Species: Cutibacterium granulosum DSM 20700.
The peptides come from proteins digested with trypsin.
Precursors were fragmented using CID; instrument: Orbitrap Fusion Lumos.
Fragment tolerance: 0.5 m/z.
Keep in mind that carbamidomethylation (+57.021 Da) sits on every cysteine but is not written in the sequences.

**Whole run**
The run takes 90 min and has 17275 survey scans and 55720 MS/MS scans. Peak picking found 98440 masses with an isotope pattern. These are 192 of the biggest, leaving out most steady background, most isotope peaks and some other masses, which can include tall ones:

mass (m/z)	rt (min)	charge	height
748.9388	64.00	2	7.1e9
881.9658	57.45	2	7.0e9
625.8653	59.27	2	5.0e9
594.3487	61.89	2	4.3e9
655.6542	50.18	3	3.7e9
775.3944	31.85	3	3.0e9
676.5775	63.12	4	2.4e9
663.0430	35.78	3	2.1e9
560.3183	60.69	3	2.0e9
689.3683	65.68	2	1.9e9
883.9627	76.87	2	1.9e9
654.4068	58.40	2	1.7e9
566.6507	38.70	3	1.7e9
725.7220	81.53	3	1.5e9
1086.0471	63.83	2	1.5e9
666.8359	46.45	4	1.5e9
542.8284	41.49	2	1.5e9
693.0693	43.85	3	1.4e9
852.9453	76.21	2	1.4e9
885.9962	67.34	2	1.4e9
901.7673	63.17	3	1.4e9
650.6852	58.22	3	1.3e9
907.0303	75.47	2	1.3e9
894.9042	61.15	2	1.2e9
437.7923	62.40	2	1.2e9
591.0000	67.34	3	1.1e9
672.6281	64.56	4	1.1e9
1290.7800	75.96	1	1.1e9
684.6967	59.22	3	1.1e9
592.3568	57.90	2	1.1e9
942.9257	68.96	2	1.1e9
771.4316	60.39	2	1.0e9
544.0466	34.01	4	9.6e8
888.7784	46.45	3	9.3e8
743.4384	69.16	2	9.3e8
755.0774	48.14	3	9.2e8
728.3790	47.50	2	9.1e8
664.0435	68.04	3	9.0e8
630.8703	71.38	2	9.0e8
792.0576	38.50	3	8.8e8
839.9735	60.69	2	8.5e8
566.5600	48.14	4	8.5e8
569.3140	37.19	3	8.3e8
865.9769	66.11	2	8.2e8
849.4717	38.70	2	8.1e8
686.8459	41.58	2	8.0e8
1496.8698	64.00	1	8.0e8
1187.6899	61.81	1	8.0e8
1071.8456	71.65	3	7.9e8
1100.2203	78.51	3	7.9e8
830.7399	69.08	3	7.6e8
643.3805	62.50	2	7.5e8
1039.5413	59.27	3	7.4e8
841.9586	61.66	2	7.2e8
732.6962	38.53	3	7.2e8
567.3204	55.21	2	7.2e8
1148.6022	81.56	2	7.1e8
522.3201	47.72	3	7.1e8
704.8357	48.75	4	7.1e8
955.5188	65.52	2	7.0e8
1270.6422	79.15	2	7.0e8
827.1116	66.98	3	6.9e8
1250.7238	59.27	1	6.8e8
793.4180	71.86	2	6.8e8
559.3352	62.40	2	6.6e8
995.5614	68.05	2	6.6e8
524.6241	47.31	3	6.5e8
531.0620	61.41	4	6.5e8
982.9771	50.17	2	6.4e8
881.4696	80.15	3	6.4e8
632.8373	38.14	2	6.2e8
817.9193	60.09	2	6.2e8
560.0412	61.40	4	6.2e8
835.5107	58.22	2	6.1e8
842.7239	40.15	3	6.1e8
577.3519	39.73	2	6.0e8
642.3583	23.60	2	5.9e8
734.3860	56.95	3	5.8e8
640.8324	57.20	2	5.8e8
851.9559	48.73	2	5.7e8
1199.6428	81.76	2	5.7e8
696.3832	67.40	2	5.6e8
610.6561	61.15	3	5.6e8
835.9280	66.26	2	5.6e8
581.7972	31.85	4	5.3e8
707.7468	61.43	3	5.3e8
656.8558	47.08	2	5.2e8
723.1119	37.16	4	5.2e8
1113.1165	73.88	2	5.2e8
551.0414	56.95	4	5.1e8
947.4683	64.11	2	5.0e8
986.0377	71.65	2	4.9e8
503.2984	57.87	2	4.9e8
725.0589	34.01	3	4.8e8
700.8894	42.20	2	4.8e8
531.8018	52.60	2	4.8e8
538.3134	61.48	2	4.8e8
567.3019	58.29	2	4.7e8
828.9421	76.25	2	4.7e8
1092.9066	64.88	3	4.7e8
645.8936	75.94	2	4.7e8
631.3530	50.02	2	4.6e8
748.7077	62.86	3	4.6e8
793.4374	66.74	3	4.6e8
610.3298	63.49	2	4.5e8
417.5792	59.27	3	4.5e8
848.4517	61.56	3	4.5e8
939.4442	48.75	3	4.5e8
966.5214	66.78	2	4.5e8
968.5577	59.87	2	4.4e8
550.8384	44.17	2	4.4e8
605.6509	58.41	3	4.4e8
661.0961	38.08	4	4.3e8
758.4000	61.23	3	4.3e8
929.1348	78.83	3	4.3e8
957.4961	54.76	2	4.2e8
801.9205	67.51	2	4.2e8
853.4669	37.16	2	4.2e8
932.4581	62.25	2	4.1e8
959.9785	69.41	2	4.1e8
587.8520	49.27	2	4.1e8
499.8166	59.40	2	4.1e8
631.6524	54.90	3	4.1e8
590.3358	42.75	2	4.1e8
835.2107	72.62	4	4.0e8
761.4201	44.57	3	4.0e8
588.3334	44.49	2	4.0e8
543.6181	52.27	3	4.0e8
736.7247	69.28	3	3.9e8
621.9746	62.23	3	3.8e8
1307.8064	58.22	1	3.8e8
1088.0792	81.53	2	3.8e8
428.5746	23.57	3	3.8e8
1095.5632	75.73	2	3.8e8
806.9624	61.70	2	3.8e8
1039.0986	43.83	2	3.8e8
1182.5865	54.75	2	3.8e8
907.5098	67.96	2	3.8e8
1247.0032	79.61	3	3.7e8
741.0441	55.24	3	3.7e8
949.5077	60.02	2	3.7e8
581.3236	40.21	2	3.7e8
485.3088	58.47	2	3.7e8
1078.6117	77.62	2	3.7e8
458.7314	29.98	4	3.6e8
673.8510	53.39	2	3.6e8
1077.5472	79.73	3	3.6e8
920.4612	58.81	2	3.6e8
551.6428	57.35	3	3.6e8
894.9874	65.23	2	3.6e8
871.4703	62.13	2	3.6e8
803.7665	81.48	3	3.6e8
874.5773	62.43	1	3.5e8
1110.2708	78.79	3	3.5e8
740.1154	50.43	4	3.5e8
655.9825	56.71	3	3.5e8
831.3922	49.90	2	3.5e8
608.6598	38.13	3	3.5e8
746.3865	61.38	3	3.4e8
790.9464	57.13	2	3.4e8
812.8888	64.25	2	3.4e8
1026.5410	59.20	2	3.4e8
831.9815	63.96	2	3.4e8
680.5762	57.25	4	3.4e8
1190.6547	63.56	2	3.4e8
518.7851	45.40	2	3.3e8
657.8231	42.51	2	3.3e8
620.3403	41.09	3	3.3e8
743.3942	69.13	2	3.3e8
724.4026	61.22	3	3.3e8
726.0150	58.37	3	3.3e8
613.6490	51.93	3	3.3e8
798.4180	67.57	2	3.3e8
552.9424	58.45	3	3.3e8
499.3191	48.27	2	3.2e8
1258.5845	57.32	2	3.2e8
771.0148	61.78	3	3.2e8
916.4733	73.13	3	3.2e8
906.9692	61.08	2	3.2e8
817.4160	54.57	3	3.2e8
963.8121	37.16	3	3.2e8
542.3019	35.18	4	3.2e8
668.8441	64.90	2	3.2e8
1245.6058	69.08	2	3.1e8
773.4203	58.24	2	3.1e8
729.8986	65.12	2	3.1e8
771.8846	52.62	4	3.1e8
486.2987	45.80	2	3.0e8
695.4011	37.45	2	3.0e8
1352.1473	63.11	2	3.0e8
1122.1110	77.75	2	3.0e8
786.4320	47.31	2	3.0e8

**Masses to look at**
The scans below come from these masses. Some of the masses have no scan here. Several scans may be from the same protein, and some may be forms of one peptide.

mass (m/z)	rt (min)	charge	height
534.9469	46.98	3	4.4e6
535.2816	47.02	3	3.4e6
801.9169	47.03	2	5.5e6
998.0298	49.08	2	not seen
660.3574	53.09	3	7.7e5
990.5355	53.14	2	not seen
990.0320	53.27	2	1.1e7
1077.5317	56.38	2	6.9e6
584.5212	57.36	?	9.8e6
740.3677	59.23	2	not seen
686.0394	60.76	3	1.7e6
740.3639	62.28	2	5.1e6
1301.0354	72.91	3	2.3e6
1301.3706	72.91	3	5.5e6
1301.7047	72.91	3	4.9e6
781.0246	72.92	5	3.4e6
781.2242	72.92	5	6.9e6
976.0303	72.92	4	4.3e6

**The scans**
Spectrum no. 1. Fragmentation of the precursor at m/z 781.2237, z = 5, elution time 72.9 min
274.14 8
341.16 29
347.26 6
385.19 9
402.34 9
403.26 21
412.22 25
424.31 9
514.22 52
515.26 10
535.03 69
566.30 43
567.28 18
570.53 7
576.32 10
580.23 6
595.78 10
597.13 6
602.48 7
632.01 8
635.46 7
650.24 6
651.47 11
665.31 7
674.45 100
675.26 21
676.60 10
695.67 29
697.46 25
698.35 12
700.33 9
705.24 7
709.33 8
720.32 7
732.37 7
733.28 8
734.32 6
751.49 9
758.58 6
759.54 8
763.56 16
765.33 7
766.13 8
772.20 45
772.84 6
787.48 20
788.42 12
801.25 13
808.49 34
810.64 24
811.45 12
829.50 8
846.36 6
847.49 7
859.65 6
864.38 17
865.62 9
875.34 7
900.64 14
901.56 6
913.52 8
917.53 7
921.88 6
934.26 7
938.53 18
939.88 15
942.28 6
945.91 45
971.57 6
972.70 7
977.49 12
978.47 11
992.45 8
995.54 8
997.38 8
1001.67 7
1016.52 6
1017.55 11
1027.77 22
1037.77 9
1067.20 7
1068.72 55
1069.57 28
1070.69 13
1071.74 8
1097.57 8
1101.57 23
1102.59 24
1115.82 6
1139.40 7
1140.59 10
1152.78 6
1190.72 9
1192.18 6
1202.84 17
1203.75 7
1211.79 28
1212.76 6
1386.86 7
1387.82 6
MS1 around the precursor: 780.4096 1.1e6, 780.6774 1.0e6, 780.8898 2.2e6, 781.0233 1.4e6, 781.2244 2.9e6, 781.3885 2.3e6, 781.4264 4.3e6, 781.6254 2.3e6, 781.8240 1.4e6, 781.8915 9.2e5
Fragment assignments:
514.22: y4+
674.45: y5+
787.48: y6+
900.64: y7+
971.57: y8+
1068.72: y9+
535.03: y9++
570.53: y10++
1037.77: y19++
763.56: b7+
1211.79: b22++
808.49: b22+++
1202.84: b22-H2O++
515.26: y4+ 13C
675.26: y5+ 13C
788.42: y6+ 13C
901.56: y7+ 13C
1069.57: y9+ 13C
Peptide candidates: {"KLDPDGHVVVVTFWPHPLTVLAPDQAPALLCPLER isolated at M+1": "very likely"}
Source protein: Riboflavin biosynthesis protein (L860_02945, A0A9X5LVI3)

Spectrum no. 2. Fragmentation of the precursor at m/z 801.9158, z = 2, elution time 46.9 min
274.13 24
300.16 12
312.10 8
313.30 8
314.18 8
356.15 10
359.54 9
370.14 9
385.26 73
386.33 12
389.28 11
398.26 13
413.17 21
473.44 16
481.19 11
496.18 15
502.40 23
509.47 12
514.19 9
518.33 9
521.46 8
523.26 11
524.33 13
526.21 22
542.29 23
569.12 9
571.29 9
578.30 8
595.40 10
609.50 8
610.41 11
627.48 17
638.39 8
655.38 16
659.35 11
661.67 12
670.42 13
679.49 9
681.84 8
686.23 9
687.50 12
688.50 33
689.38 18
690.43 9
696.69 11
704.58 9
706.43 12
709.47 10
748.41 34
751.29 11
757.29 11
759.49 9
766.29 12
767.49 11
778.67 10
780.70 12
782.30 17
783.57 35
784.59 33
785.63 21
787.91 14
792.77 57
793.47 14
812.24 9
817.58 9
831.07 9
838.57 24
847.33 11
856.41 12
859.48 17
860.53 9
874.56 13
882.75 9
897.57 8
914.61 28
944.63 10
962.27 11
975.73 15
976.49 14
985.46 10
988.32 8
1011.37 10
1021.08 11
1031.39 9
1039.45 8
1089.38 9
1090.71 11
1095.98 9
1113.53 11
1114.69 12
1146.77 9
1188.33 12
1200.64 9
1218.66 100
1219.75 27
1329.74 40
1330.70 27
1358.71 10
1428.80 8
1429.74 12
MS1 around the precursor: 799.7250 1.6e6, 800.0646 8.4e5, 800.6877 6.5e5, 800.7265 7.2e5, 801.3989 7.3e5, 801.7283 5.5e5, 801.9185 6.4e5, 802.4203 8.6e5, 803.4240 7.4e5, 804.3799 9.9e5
Fragment assignments:
274.13: y2+
1218.66: y11+
385.26: b3+
571.29: b4+
914.61: b7+
985.46: b8+
1113.53: b10+
1200.64: b11+
1329.74: b12+
1428.80: b13+
897.57: b7-NH3+
792.77: prec-H2O++
386.33: b3+ 13C
1219.75: y11+ 13C
1330.70: b12+ 13C
Peptide candidates: {"RIDWLTEAGASEVR": "near certain"}
Source protein: Riboflavin biosynthesis protein (L860_02945, A0A9X5LVI3)

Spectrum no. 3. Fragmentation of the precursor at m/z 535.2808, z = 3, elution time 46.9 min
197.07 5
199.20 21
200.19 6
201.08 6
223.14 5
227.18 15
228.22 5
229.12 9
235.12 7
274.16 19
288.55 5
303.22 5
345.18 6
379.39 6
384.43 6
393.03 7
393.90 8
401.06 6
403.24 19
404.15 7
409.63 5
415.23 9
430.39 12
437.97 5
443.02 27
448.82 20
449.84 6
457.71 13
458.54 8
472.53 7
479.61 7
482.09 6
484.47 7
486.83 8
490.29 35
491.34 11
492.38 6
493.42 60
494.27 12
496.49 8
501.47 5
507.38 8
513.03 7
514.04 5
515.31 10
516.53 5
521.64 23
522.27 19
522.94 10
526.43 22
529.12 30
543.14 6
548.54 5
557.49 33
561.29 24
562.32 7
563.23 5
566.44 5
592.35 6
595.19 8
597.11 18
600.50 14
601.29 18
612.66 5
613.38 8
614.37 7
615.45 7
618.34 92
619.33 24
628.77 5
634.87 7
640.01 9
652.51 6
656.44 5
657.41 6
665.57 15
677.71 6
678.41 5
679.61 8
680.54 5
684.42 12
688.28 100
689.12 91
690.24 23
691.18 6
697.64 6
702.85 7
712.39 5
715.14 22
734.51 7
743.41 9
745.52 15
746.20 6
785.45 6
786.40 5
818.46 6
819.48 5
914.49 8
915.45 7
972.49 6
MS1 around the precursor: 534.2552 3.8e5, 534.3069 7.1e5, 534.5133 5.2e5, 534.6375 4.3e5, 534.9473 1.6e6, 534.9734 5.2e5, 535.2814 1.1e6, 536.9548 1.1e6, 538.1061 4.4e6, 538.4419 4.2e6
Fragment assignments:
274.16: y2+
403.24: y3+
490.29: y4+
561.29: y5+
618.34: y6+
345.18: y7++
818.46: y8+
684.42: b5+
785.45: b6+
914.49: b7+
457.71: b7++
493.42: b8++
521.64: b9++
557.49: b10++
665.57: b12++
448.82: b7-H2O++
715.14: b13++ or y13-H2O++
529.12: prec-H2O+++
404.15: y3+ 13C
491.34: y4+ 13C
562.32: y5+ 13C
619.33: y6+ 13C
Peptide candidates: {"RIDWLTEAGASEVR isolated at M+1": "near certain"}
Source protein: Riboflavin biosynthesis protein (L860_02945, A0A9X5LVI3)

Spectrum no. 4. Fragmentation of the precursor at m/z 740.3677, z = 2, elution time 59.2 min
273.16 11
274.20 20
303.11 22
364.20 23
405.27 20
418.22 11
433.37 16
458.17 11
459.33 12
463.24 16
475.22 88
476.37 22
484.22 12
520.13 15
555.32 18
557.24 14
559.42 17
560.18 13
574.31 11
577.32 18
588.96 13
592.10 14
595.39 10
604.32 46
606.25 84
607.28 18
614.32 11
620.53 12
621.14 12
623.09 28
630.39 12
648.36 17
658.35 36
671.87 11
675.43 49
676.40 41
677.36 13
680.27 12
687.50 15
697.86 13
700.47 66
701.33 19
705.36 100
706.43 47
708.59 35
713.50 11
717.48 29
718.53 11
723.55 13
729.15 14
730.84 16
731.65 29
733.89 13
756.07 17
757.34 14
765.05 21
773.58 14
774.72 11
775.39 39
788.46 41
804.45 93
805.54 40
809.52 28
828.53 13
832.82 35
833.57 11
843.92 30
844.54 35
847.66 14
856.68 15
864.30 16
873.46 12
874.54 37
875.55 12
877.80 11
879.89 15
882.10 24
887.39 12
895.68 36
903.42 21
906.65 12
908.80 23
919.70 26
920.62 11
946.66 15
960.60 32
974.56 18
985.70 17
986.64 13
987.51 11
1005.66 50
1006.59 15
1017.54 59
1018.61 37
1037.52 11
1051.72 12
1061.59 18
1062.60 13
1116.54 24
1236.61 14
Fragment assignments:
303.11: y2+
418.22: y3+
475.22: y4+
606.25: y5+
705.36: y6+
804.45: y7+
903.42: y8+
960.60: y9+
1017.54: y10+
1116.54: y11+
364.20: b3+
463.24: b4+
520.13: b5+
577.32: b6+
775.39: b8+
874.54: b9+
1005.66: b10+
658.35: b7-H2O+
731.65: prec-H2O++
476.37: y4+ 13C
607.28: y5+ 13C
706.43: y6+ 13C
805.54: y7+ 13C
875.55: b9+ 13C
1006.59: b10+ 13C
1018.61: y10+ 13C
Peptide candidates: {"SFEVGGVVVMGDQR": "near certain"}
Source protein: Riboflavin biosynthesis protein (L860_02945, A0A9X5LVI3)

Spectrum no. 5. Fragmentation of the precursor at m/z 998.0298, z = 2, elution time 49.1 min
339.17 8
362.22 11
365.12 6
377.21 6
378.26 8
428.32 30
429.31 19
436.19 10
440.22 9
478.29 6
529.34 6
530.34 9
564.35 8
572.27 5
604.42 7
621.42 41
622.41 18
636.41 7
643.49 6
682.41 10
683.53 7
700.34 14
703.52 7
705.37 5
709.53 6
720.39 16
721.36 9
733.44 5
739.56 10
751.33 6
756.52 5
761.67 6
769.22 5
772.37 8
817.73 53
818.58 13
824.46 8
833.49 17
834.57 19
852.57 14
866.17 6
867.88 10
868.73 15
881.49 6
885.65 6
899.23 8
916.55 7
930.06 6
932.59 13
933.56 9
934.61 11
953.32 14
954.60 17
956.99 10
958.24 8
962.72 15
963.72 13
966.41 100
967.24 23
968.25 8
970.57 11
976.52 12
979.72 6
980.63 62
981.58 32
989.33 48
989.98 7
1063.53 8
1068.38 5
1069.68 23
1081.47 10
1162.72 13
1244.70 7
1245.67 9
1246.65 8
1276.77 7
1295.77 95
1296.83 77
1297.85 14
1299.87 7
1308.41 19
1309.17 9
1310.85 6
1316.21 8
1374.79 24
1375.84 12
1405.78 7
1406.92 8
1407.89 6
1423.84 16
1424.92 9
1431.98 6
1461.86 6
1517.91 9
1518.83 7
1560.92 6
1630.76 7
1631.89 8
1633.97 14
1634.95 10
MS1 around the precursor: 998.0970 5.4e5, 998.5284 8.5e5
Fragment assignments:
436.19: y3+
564.35: y4+
621.42: y5+
720.39: y6+
833.49: y7+
932.59: y8+
1069.68: y9+
1295.77: y11+
1423.84: y12+
769.22: y13++
1633.97: y14+
817.73: y14++
362.22: b3+
572.27: b5+
700.34: b6+
1063.53: b9+
1162.72: b10+
1374.79: b12+
1431.98: b13+
604.42: y5-NH3+
1405.78: y12-H2O+
682.41: b6-H2O+
989.33: prec-H2O++
622.41: y5+ 13C
721.36: y6+ 13C
933.56: y8+ 13C
1296.83: y11+ 13C
1375.84: b12+ 13C
1424.92: y12+ 13C
1634.95: y14+ 13C
Peptide candidates: {"M(+15.99)ITPLQPEHVLVGQNFR": "near certain"}
Source protein: Riboflavin biosynthesis protein (L860_02945, A0A9X5LVI3)

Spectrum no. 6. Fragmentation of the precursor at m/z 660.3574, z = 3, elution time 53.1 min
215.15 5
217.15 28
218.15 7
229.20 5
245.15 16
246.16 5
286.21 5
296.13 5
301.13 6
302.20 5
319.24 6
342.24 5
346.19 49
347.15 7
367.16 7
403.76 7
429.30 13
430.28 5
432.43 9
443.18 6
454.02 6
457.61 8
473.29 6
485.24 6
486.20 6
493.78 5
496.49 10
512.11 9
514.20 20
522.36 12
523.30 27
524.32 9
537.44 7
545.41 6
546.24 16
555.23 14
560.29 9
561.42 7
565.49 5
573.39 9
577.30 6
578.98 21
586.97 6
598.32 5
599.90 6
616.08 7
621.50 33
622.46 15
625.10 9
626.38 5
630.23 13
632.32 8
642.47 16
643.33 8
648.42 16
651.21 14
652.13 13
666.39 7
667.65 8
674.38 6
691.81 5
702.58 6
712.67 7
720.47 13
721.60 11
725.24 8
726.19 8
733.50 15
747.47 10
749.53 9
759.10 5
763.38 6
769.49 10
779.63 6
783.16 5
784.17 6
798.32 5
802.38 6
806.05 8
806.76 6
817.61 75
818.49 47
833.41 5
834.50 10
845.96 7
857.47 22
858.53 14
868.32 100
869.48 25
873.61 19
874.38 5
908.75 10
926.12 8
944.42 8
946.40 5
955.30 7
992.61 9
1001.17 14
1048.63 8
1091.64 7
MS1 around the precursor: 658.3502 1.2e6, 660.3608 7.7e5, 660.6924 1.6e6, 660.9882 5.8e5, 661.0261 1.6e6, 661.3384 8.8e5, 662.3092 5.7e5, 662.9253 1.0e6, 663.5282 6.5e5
Compared with scan 5, the neutral mass is about 15.99 Da lighter. The peaks in common include that scan's y5+, y6+, y7+ and y14++. Moved by the same mass: scan 5's b3+ to 346.19.
Fragment assignments:
621.50: y5+
720.47: y6+
833.41: y7+
599.90: y10++
648.42: y11++
817.61: y14++
868.32: y15++
245.15: b2+
346.19: b3+
443.18: b4+
630.23: b11++
546.24: y4-H2O+
666.39: b6-H2O+
217.15: a2+
622.46: y5+ 13C
Peptide candidates: {"MITPLQPEHVLVGQNFR": "near certain"}
Source protein: Riboflavin biosynthesis protein (L860_02945, A0A9X5LVI3)

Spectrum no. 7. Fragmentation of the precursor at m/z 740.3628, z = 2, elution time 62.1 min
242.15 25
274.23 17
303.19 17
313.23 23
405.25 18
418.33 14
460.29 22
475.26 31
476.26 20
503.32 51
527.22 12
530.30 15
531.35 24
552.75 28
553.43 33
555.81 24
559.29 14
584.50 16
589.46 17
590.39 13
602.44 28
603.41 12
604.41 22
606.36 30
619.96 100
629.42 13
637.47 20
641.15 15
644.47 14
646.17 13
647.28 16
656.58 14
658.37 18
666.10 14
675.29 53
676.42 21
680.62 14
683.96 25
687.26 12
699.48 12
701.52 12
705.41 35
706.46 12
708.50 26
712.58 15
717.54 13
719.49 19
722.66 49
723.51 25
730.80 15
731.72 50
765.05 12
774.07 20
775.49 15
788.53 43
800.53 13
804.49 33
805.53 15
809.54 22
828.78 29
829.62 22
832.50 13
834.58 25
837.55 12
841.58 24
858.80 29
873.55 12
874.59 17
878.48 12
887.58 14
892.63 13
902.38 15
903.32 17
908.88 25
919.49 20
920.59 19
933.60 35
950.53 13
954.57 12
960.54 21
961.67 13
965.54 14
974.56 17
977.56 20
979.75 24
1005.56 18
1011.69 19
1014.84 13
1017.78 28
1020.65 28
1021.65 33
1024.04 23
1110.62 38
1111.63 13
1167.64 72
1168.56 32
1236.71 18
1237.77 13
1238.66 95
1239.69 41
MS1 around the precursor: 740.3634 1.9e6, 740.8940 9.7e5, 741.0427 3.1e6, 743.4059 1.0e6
The same precursor as scan 4, but 3 min later. The peaks in common include scan 4's b10+, y2+, y3+, y4+, y5+, y6+, y7+ and y9+.
Fragment assignments:
303.19: y2+
418.33: y3+
475.26: y4+
606.36: y5+
705.41: y6+
804.49: y7+
960.54: y9+
775.49: b8+
874.59: b9+
1005.56: b10+
559.29: b6-H2O+
658.37: b7-H2O+
731.72: prec-H2O++
706.46: y6+ 13C
805.53: y7+ 13C
961.67: y9+ 13C
Peptide candidates: {"SFEVGGVVVMGDQR": "very likely"}
Source protein: Riboflavin biosynthesis protein (L860_02945, A0A9X5LVI3)

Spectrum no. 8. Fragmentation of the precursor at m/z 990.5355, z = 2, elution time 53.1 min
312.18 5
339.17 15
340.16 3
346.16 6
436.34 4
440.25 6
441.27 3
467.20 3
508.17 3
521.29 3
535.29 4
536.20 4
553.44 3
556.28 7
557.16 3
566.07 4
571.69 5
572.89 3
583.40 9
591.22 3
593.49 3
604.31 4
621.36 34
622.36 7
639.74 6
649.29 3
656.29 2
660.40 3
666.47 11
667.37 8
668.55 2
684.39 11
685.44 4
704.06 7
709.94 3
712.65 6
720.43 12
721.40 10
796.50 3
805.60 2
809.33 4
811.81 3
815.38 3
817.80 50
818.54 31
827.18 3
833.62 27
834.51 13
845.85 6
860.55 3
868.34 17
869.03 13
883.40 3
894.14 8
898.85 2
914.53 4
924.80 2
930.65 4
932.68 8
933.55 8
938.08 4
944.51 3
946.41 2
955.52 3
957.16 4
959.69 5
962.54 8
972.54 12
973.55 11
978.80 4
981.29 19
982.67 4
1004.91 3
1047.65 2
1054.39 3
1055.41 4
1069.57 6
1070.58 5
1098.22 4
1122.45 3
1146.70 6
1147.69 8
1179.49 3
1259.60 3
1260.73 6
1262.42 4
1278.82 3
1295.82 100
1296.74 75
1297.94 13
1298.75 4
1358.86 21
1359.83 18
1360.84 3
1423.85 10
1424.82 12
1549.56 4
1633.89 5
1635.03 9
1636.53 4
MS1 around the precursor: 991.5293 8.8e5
Fragment assignments:
436.34: y3+
621.36: y5+
720.43: y6+
833.62: y7+
932.68: y8+
1295.82: y11+
1423.85: y12+
1633.89: y14+
817.80: y14++
868.34: y15++
684.39: b6+
1047.65: b9+
1146.70: b10+
1358.86: b12+
1278.82: y11-NH3+
666.47: b6-H2O+
894.14: b16-H2O++
981.29: prec-H2O++
622.36: y5+ 13C
685.44: b6+ 13C
834.51: y7+ 13C
1296.74: y11+ 13C
1359.83: b12+ 13C
Peptide candidates: {"MITPLQPEHVLVGQNFR isolated at M+1": "near certain"}
Source protein: Riboflavin biosynthesis protein (L860_02945, A0A9X5LVI3)

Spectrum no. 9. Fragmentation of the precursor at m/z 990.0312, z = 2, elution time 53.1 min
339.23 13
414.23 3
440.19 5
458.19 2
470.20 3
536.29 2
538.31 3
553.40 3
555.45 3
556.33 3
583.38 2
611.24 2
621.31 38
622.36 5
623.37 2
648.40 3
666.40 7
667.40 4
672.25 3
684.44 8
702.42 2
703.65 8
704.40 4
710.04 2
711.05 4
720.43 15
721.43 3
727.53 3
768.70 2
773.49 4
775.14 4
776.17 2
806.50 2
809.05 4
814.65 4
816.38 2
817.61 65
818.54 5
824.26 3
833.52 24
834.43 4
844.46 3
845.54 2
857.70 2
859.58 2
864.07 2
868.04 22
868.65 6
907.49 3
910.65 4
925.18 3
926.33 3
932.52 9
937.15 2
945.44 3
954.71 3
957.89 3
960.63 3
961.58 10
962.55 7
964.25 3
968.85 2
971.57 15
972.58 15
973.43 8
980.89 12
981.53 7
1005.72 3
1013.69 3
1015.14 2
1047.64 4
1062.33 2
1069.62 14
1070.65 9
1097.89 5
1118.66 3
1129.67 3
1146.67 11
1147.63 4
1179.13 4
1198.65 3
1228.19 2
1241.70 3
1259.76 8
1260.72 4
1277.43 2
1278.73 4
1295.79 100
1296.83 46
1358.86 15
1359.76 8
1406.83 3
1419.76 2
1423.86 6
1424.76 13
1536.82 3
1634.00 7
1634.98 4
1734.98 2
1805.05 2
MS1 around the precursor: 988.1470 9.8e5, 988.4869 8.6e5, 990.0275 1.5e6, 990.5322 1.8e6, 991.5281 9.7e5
Same neutral mass as scan 6, in a different charge state and at about the same time. The peaks in common include scan 6's y5+, y6+, y7+, y11++, y14++ and y15++.
Fragment assignments:
621.31: y5+
720.43: y6+
833.52: y7+
932.52: y8+
1069.62: y9+
1198.65: y10+
1295.79: y11+
648.40: y11++
1423.86: y12+
1536.82: y13+
1634.00: y14+
817.61: y14++
1734.98: y15+
868.04: y15++
556.33: b5+
684.44: b6+
910.65: b8+
1047.64: b9+
1146.67: b10+
1259.76: b11+
1358.86: b12+
1805.05: b16+
702.42: y6-H2O+
1278.73: y11-NH3+
1406.83: y12-NH3+
703.65: y12-H2O++
538.31: b5-H2O+
666.40: b6-H2O+
1129.67: b10-NH3+
1241.70: b11-H2O+
1118.66: a10+
980.89: prec-H2O++
622.36: y5+ 13C
721.43: y6+ 13C
834.43: y7+ 13C
1070.65: y9+ 13C
1147.63: b10+ 13C
1260.72: b11+ 13C
1296.83: y11+ 13C
1359.76: b12+ 13C
1634.98: y14+ 13C
Peptide candidates: {"MITPLQPEHVLVGQNFR": "near certain"}
Source protein: Riboflavin biosynthesis protein (L860_02945, A0A9X5LVI3)

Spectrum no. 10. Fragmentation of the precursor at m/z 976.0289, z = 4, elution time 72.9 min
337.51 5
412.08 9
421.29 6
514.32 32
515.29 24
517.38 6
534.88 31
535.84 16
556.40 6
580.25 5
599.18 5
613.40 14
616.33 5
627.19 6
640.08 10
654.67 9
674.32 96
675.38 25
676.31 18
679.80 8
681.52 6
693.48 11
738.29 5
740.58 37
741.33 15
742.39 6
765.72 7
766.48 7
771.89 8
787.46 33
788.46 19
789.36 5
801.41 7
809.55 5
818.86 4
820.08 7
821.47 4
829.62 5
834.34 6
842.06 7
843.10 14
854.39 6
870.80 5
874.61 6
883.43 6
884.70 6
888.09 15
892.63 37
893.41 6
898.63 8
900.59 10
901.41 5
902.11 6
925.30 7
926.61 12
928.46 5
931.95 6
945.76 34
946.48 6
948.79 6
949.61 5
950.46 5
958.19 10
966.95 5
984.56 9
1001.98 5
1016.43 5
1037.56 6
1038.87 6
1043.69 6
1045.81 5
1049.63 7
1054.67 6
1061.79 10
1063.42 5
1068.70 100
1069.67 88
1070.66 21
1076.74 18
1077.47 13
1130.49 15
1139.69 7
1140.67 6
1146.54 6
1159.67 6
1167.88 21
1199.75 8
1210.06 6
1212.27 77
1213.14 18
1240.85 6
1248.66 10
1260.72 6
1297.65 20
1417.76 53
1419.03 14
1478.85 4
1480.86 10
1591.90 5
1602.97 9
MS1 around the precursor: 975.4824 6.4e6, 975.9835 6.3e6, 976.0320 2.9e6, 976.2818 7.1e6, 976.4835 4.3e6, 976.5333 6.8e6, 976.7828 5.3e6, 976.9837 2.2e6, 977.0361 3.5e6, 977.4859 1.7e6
Fragment assignments:
514.32: y4+
674.32: y5+
787.46: y6+
900.59: y7+
1068.70: y9+
534.88: y9++
1139.69: y10+
740.58: y13++
1037.56: y19++
1159.67: b11+
1260.72: b12+
1076.74: b30+++
675.38: y5+ 13C
788.46: y6+ 13C
901.41: y7+ 13C
1140.67: y10+ 13C
Peptide candidates: {"KLDPDGHVVVVTFWPHPLTVLAPDQAPALLCPLER": "very likely"}
Source protein: Riboflavin biosynthesis protein (L860_02945, A0A9X5LVI3)

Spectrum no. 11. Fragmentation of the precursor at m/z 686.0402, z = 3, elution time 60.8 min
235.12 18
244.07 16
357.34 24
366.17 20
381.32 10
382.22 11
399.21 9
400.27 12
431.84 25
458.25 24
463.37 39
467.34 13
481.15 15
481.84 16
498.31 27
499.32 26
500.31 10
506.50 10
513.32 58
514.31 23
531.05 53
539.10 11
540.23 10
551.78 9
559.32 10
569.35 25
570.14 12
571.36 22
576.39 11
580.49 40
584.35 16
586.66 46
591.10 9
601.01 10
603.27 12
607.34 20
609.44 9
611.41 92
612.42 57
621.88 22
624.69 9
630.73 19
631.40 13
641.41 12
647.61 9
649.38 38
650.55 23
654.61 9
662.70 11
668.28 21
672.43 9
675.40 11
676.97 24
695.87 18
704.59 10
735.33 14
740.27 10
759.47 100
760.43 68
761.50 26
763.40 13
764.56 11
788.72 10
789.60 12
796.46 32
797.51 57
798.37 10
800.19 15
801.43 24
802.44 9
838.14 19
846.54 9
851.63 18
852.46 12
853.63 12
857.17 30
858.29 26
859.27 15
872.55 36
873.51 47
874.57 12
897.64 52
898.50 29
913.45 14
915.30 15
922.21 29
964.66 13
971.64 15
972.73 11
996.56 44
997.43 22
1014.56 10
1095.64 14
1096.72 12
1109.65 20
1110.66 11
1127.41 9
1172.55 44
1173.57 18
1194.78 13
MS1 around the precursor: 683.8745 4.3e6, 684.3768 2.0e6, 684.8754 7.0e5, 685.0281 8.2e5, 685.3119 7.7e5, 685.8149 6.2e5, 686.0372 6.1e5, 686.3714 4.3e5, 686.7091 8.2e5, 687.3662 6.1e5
Fragment assignments:
366.17: y3+
463.37: y4+
649.38: y5+
796.46: y6+
897.64: y7+
996.56: y8+
1095.64: y9+
1194.78: y10+
647.61: y11++
964.66: y17++
357.34: b3+
569.35: b5+
763.40: b7+
382.22: b7++
431.84: b8++
531.05: b10++
580.49: b11++
704.59: b13++
797.51: b14++
898.50: y7+ 13C
997.43: y8+ 13C
1096.72: y9+ 13C
Peptide candidates: {"KLDPDGHVVVVTFWPHPL": "near certain"}
Source protein: Riboflavin biosynthesis protein (L860_02945, A0A9X5LVI3)

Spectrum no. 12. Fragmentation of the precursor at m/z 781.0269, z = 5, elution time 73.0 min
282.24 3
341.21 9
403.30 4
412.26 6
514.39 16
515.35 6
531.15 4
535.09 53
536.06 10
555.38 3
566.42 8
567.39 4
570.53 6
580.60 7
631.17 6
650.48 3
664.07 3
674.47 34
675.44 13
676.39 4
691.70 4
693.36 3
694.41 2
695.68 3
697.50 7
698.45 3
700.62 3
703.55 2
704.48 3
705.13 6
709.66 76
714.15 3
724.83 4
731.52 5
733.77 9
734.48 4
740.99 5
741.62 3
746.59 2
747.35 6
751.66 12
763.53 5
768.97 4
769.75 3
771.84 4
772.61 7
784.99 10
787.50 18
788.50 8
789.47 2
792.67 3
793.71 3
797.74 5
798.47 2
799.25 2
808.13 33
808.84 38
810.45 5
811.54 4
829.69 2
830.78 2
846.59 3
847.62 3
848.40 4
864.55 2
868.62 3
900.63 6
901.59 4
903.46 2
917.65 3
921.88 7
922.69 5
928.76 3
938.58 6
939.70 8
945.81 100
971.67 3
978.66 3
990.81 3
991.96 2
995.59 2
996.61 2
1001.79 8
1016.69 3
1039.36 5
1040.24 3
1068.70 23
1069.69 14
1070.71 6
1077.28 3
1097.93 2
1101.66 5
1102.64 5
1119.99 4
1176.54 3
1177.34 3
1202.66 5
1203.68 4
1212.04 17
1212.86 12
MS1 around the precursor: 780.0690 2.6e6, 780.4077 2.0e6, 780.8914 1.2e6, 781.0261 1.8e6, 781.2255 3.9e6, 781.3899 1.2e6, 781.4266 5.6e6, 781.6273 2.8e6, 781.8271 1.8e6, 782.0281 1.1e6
Same neutral mass as scan 10, at another charge and at about the same time. Shared peaks include scan 10's y4+, y5+, y6+, y7+, y9+ and y9++.
Fragment assignments:
514.39: y4+
674.47: y5+
787.50: y6+
900.63: y7+
971.67: y8+
1068.70: y9+
535.09: y9++
763.53: b7+
1212.04: b22++
808.13: b22+++
515.35: y4+ 13C
675.44: y5+ 13C
788.50: y6+ 13C
901.59: y7+ 13C
1069.69: y9+ 13C
Peptide candidates: {"KLDPDGHVVVVTFWPHPLTVLAPDQAPALLCPLER": "near certain"}
Source protein: Riboflavin biosynthesis protein (L860_02945, A0A9X5LVI3)

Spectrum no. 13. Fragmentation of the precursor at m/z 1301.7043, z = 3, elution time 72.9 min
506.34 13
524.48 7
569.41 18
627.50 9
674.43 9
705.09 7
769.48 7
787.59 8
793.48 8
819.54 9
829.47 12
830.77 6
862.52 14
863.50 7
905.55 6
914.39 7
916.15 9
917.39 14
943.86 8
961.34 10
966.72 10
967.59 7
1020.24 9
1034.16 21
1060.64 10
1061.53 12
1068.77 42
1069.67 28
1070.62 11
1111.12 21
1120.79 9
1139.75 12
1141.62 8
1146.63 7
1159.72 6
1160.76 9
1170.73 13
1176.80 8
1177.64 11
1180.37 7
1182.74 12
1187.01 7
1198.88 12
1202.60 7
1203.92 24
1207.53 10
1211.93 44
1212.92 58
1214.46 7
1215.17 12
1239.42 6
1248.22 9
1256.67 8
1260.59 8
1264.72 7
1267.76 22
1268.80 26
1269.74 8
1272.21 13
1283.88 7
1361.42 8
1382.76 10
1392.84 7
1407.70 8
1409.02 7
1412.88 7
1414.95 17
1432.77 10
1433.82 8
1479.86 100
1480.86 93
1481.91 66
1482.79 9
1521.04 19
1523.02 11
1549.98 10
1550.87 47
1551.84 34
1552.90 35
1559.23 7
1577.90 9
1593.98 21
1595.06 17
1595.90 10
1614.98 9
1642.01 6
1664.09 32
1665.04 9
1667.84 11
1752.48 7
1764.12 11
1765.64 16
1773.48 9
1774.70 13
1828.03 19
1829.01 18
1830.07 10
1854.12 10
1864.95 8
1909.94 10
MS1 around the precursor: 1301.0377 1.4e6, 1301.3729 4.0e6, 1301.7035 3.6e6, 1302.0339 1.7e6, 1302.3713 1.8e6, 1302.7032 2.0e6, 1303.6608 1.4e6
Fragment assignments:
674.43: y5+
787.59: y6+
1068.77: y9+
1139.75: y10+
1267.76: y11+
1382.76: y12+
1479.86: y13+
1550.87: y14+
1664.09: y15+
569.41: b5+
862.52: b8+
1060.64: b10+
1159.72: b11+
1593.98: b14+
1828.03: b16+
1211.93: b22++
769.48: y6-H2O+
1764.12: y32-H2O++
863.50: b8+ 13C
1069.67: y9+ 13C
1480.86: y13+ 13C
1551.84: y14+ 13C
1595.06: b14+ 13C
1665.04: y15+ 13C
1829.01: b16+ 13C
Peptide candidates: {"KLDPDGHVVVVTFWPHPLTVLAPDQAPALLCPLER isolated at M+2": "toss-up", "KLDPDGHVVVVTFWPHPLTVLAPDQ(+0.98)APALLCPLER isolated at M+1": "toss-up"}
The extra dalton could be deamidation or an isotope peak.
Source protein: Riboflavin biosynthesis protein (L860_02945, A0A9X5LVI3)

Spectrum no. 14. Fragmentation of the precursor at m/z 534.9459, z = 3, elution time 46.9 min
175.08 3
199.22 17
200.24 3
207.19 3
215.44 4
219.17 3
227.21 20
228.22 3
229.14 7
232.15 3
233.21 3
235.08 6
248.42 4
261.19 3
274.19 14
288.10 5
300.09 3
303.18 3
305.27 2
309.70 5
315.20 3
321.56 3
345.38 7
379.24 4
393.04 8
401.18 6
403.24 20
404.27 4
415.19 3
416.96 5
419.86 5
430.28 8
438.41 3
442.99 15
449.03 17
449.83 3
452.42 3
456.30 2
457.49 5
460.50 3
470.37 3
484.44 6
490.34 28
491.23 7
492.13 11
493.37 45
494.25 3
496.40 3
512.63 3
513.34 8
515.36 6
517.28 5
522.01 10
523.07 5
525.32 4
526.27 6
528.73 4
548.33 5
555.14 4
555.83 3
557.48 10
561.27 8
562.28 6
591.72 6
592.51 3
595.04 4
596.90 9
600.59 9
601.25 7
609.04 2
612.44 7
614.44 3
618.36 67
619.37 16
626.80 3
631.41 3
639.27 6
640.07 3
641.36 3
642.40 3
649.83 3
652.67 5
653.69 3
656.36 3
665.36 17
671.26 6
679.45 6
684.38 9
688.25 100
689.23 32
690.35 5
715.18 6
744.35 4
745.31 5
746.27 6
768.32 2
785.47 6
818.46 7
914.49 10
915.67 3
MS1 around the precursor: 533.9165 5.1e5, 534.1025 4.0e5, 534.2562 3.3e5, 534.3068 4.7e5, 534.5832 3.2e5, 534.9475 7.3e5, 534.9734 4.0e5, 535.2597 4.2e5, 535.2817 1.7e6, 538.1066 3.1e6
Fragment assignments:
175.08: y1+
274.19: y2+
403.24: y3+
490.34: y4+
561.27: y5+
618.36: y6+
818.46: y8+
684.38: b5+
785.47: b6+
914.49: b7+
493.37: b8++
522.01: b9++
557.48: b10++
665.36: b12++
449.03: b7-H2O++
404.27: y3+ 13C
491.23: y4+ 13C
619.37: y6+ 13C
915.67: b7+ 13C
Peptide candidates: {"RIDWLTEAGASEVR": "near certain"}
Source protein: Riboflavin biosynthesis protein (L860_02945, A0A9X5LVI3)

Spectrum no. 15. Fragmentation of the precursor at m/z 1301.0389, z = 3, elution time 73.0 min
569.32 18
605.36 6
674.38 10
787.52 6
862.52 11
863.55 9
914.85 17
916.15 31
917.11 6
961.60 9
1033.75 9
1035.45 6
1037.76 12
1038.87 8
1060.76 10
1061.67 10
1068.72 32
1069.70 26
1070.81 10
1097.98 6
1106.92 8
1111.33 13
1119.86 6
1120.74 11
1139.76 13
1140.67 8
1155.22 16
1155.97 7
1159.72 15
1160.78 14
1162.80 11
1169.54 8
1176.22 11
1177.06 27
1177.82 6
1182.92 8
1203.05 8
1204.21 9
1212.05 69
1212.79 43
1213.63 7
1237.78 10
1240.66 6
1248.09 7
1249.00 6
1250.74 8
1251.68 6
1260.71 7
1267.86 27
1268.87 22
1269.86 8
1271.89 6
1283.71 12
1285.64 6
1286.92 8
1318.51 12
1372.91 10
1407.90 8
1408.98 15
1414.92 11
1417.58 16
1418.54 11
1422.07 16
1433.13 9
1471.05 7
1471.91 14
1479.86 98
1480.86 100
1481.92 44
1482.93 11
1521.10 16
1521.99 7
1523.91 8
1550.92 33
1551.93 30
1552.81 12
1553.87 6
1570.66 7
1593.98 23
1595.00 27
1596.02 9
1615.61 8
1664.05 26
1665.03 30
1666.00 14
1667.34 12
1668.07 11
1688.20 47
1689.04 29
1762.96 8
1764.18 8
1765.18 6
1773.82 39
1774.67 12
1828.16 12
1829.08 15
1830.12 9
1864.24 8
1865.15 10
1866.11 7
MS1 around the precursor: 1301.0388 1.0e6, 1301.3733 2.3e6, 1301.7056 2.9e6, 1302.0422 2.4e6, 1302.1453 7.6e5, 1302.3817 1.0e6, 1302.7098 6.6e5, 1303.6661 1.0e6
Same neutral mass as scan 12, in a different charge state and at about the same time. The peaks in common include scan 12's b22++, y5+, y6+ and y9+.
Fragment assignments:
674.38: y5+
787.52: y6+
1068.72: y9+
1139.76: y10+
1267.86: y11+
1479.86: y13+
1550.92: y14+
1664.05: y15+
1762.96: y16+
1037.76: y19++
1248.09: y22++
1471.05: y26++
1667.34: y30++
569.32: b5+
862.52: b8+
961.60: b9+
1060.76: b10+
1159.72: b11+
1407.90: b13+
1593.98: b14+
1828.16: b16+
1119.86: b20++
1176.22: b21++
1212.05: b22++
1417.58: b26++
1250.74: y11-NH3+
1372.91: b25-H2O++
1069.70: y9+ 13C
1140.67: y10+ 13C
1160.78: b11+ 13C
1251.68: y11-NH3+ 13C
1268.87: y11+ 13C
1480.86: y13+ 13C
1551.93: y14+ 13C
1595.00: b14+ 13C
1665.03: y15+ 13C
1829.08: b16+ 13C
Peptide candidates: {"KLDPDGHVVVVTFWPHPLTVLAPDQAPALLCPLER": "near certain"}
Source protein: Riboflavin biosynthesis protein (L860_02945, A0A9X5LVI3)

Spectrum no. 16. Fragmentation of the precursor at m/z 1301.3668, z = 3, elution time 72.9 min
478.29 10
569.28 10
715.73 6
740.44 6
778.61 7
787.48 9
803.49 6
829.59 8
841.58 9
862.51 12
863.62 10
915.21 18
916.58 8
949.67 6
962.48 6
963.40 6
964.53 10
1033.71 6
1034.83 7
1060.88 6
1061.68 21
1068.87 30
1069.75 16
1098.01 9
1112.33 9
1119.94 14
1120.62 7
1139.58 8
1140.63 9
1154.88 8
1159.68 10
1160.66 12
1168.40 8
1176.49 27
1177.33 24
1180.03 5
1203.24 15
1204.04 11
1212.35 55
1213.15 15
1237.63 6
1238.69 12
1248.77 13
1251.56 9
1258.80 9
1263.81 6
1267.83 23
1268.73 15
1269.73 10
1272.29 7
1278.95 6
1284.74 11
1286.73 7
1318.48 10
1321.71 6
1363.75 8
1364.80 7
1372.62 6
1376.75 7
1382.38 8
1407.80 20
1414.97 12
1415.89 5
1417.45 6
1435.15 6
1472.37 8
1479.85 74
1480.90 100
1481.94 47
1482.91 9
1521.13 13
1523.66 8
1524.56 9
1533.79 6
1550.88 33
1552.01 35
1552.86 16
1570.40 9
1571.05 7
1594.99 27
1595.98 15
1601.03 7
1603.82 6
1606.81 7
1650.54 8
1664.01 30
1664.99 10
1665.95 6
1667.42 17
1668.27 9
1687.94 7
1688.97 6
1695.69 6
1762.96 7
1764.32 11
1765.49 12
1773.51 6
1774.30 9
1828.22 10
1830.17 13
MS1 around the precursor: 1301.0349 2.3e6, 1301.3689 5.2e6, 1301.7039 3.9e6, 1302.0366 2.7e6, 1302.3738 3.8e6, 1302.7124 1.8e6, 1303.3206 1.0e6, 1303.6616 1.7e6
Fragment assignments: no assignments
Peptide candidates: unknown

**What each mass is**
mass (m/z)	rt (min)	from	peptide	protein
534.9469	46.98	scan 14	RIDWLTEAGASEVR	Riboflavin biosynthesis protein (A0A9X5LVI3)
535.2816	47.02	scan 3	RIDWLTEAGASEVR isolated at M+1	Riboflavin biosynthesis protein (A0A9X5LVI3)
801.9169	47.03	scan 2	RIDWLTEAGASEVR	Riboflavin biosynthesis protein (A0A9X5LVI3)
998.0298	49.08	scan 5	M(+15.99)ITPLQPEHVLVGQNFR	Riboflavin biosynthesis protein (A0A9X5LVI3)
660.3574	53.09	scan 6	MITPLQPEHVLVGQNFR	Riboflavin biosynthesis protein (A0A9X5LVI3)
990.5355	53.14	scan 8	MITPLQPEHVLVGQNFR isolated at M+1	Riboflavin biosynthesis protein (A0A9X5LVI3)
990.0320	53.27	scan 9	MITPLQPEHVLVGQNFR	Riboflavin biosynthesis protein (A0A9X5LVI3)
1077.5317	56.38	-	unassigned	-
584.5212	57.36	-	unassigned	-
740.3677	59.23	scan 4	SFEVGGVVVMGDQR	Riboflavin biosynthesis protein (A0A9X5LVI3)
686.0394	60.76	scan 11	KLDPDGHVVVVTFWPHPL	Riboflavin biosynthesis protein (A0A9X5LVI3)
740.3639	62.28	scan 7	SFEVGGVVVMGDQR	Riboflavin biosynthesis protein (A0A9X5LVI3)
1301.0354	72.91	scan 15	KLDPDGHVVVVTFWPHPLTVLAPDQAPALLCPLER	Riboflavin biosynthesis protein (A0A9X5LVI3)
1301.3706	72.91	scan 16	unassigned	-
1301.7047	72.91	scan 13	KLDPDGHVVVVTFWPHPLTVLAPDQAPALLCPLER isolated at M+2 (uncertain)	Riboflavin biosynthesis protein (A0A9X5LVI3)
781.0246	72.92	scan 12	KLDPDGHVVVVTFWPHPLTVLAPDQAPALLCPLER	Riboflavin biosynthesis protein (A0A9X5LVI3)
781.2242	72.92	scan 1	KLDPDGHVVVVTFWPHPLTVLAPDQAPALLCPLER isolated at M+1	Riboflavin biosynthesis protein (A0A9X5LVI3)
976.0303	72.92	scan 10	KLDPDGHVVVVTFWPHPLTVLAPDQAPALLCPLER	Riboflavin biosynthesis protein (A0A9X5LVI3)

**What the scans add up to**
- Scans 1, 2, 3, 4, 5, 6, 7, 8, 9, 10, 11, 12, 13, 14 and 15: 5 peptides of Riboflavin biosynthesis protein (L860_02945, A0A9X5LVI3). These scans cover residues 61-109, 129-145 and 204-217 of its 330 residues.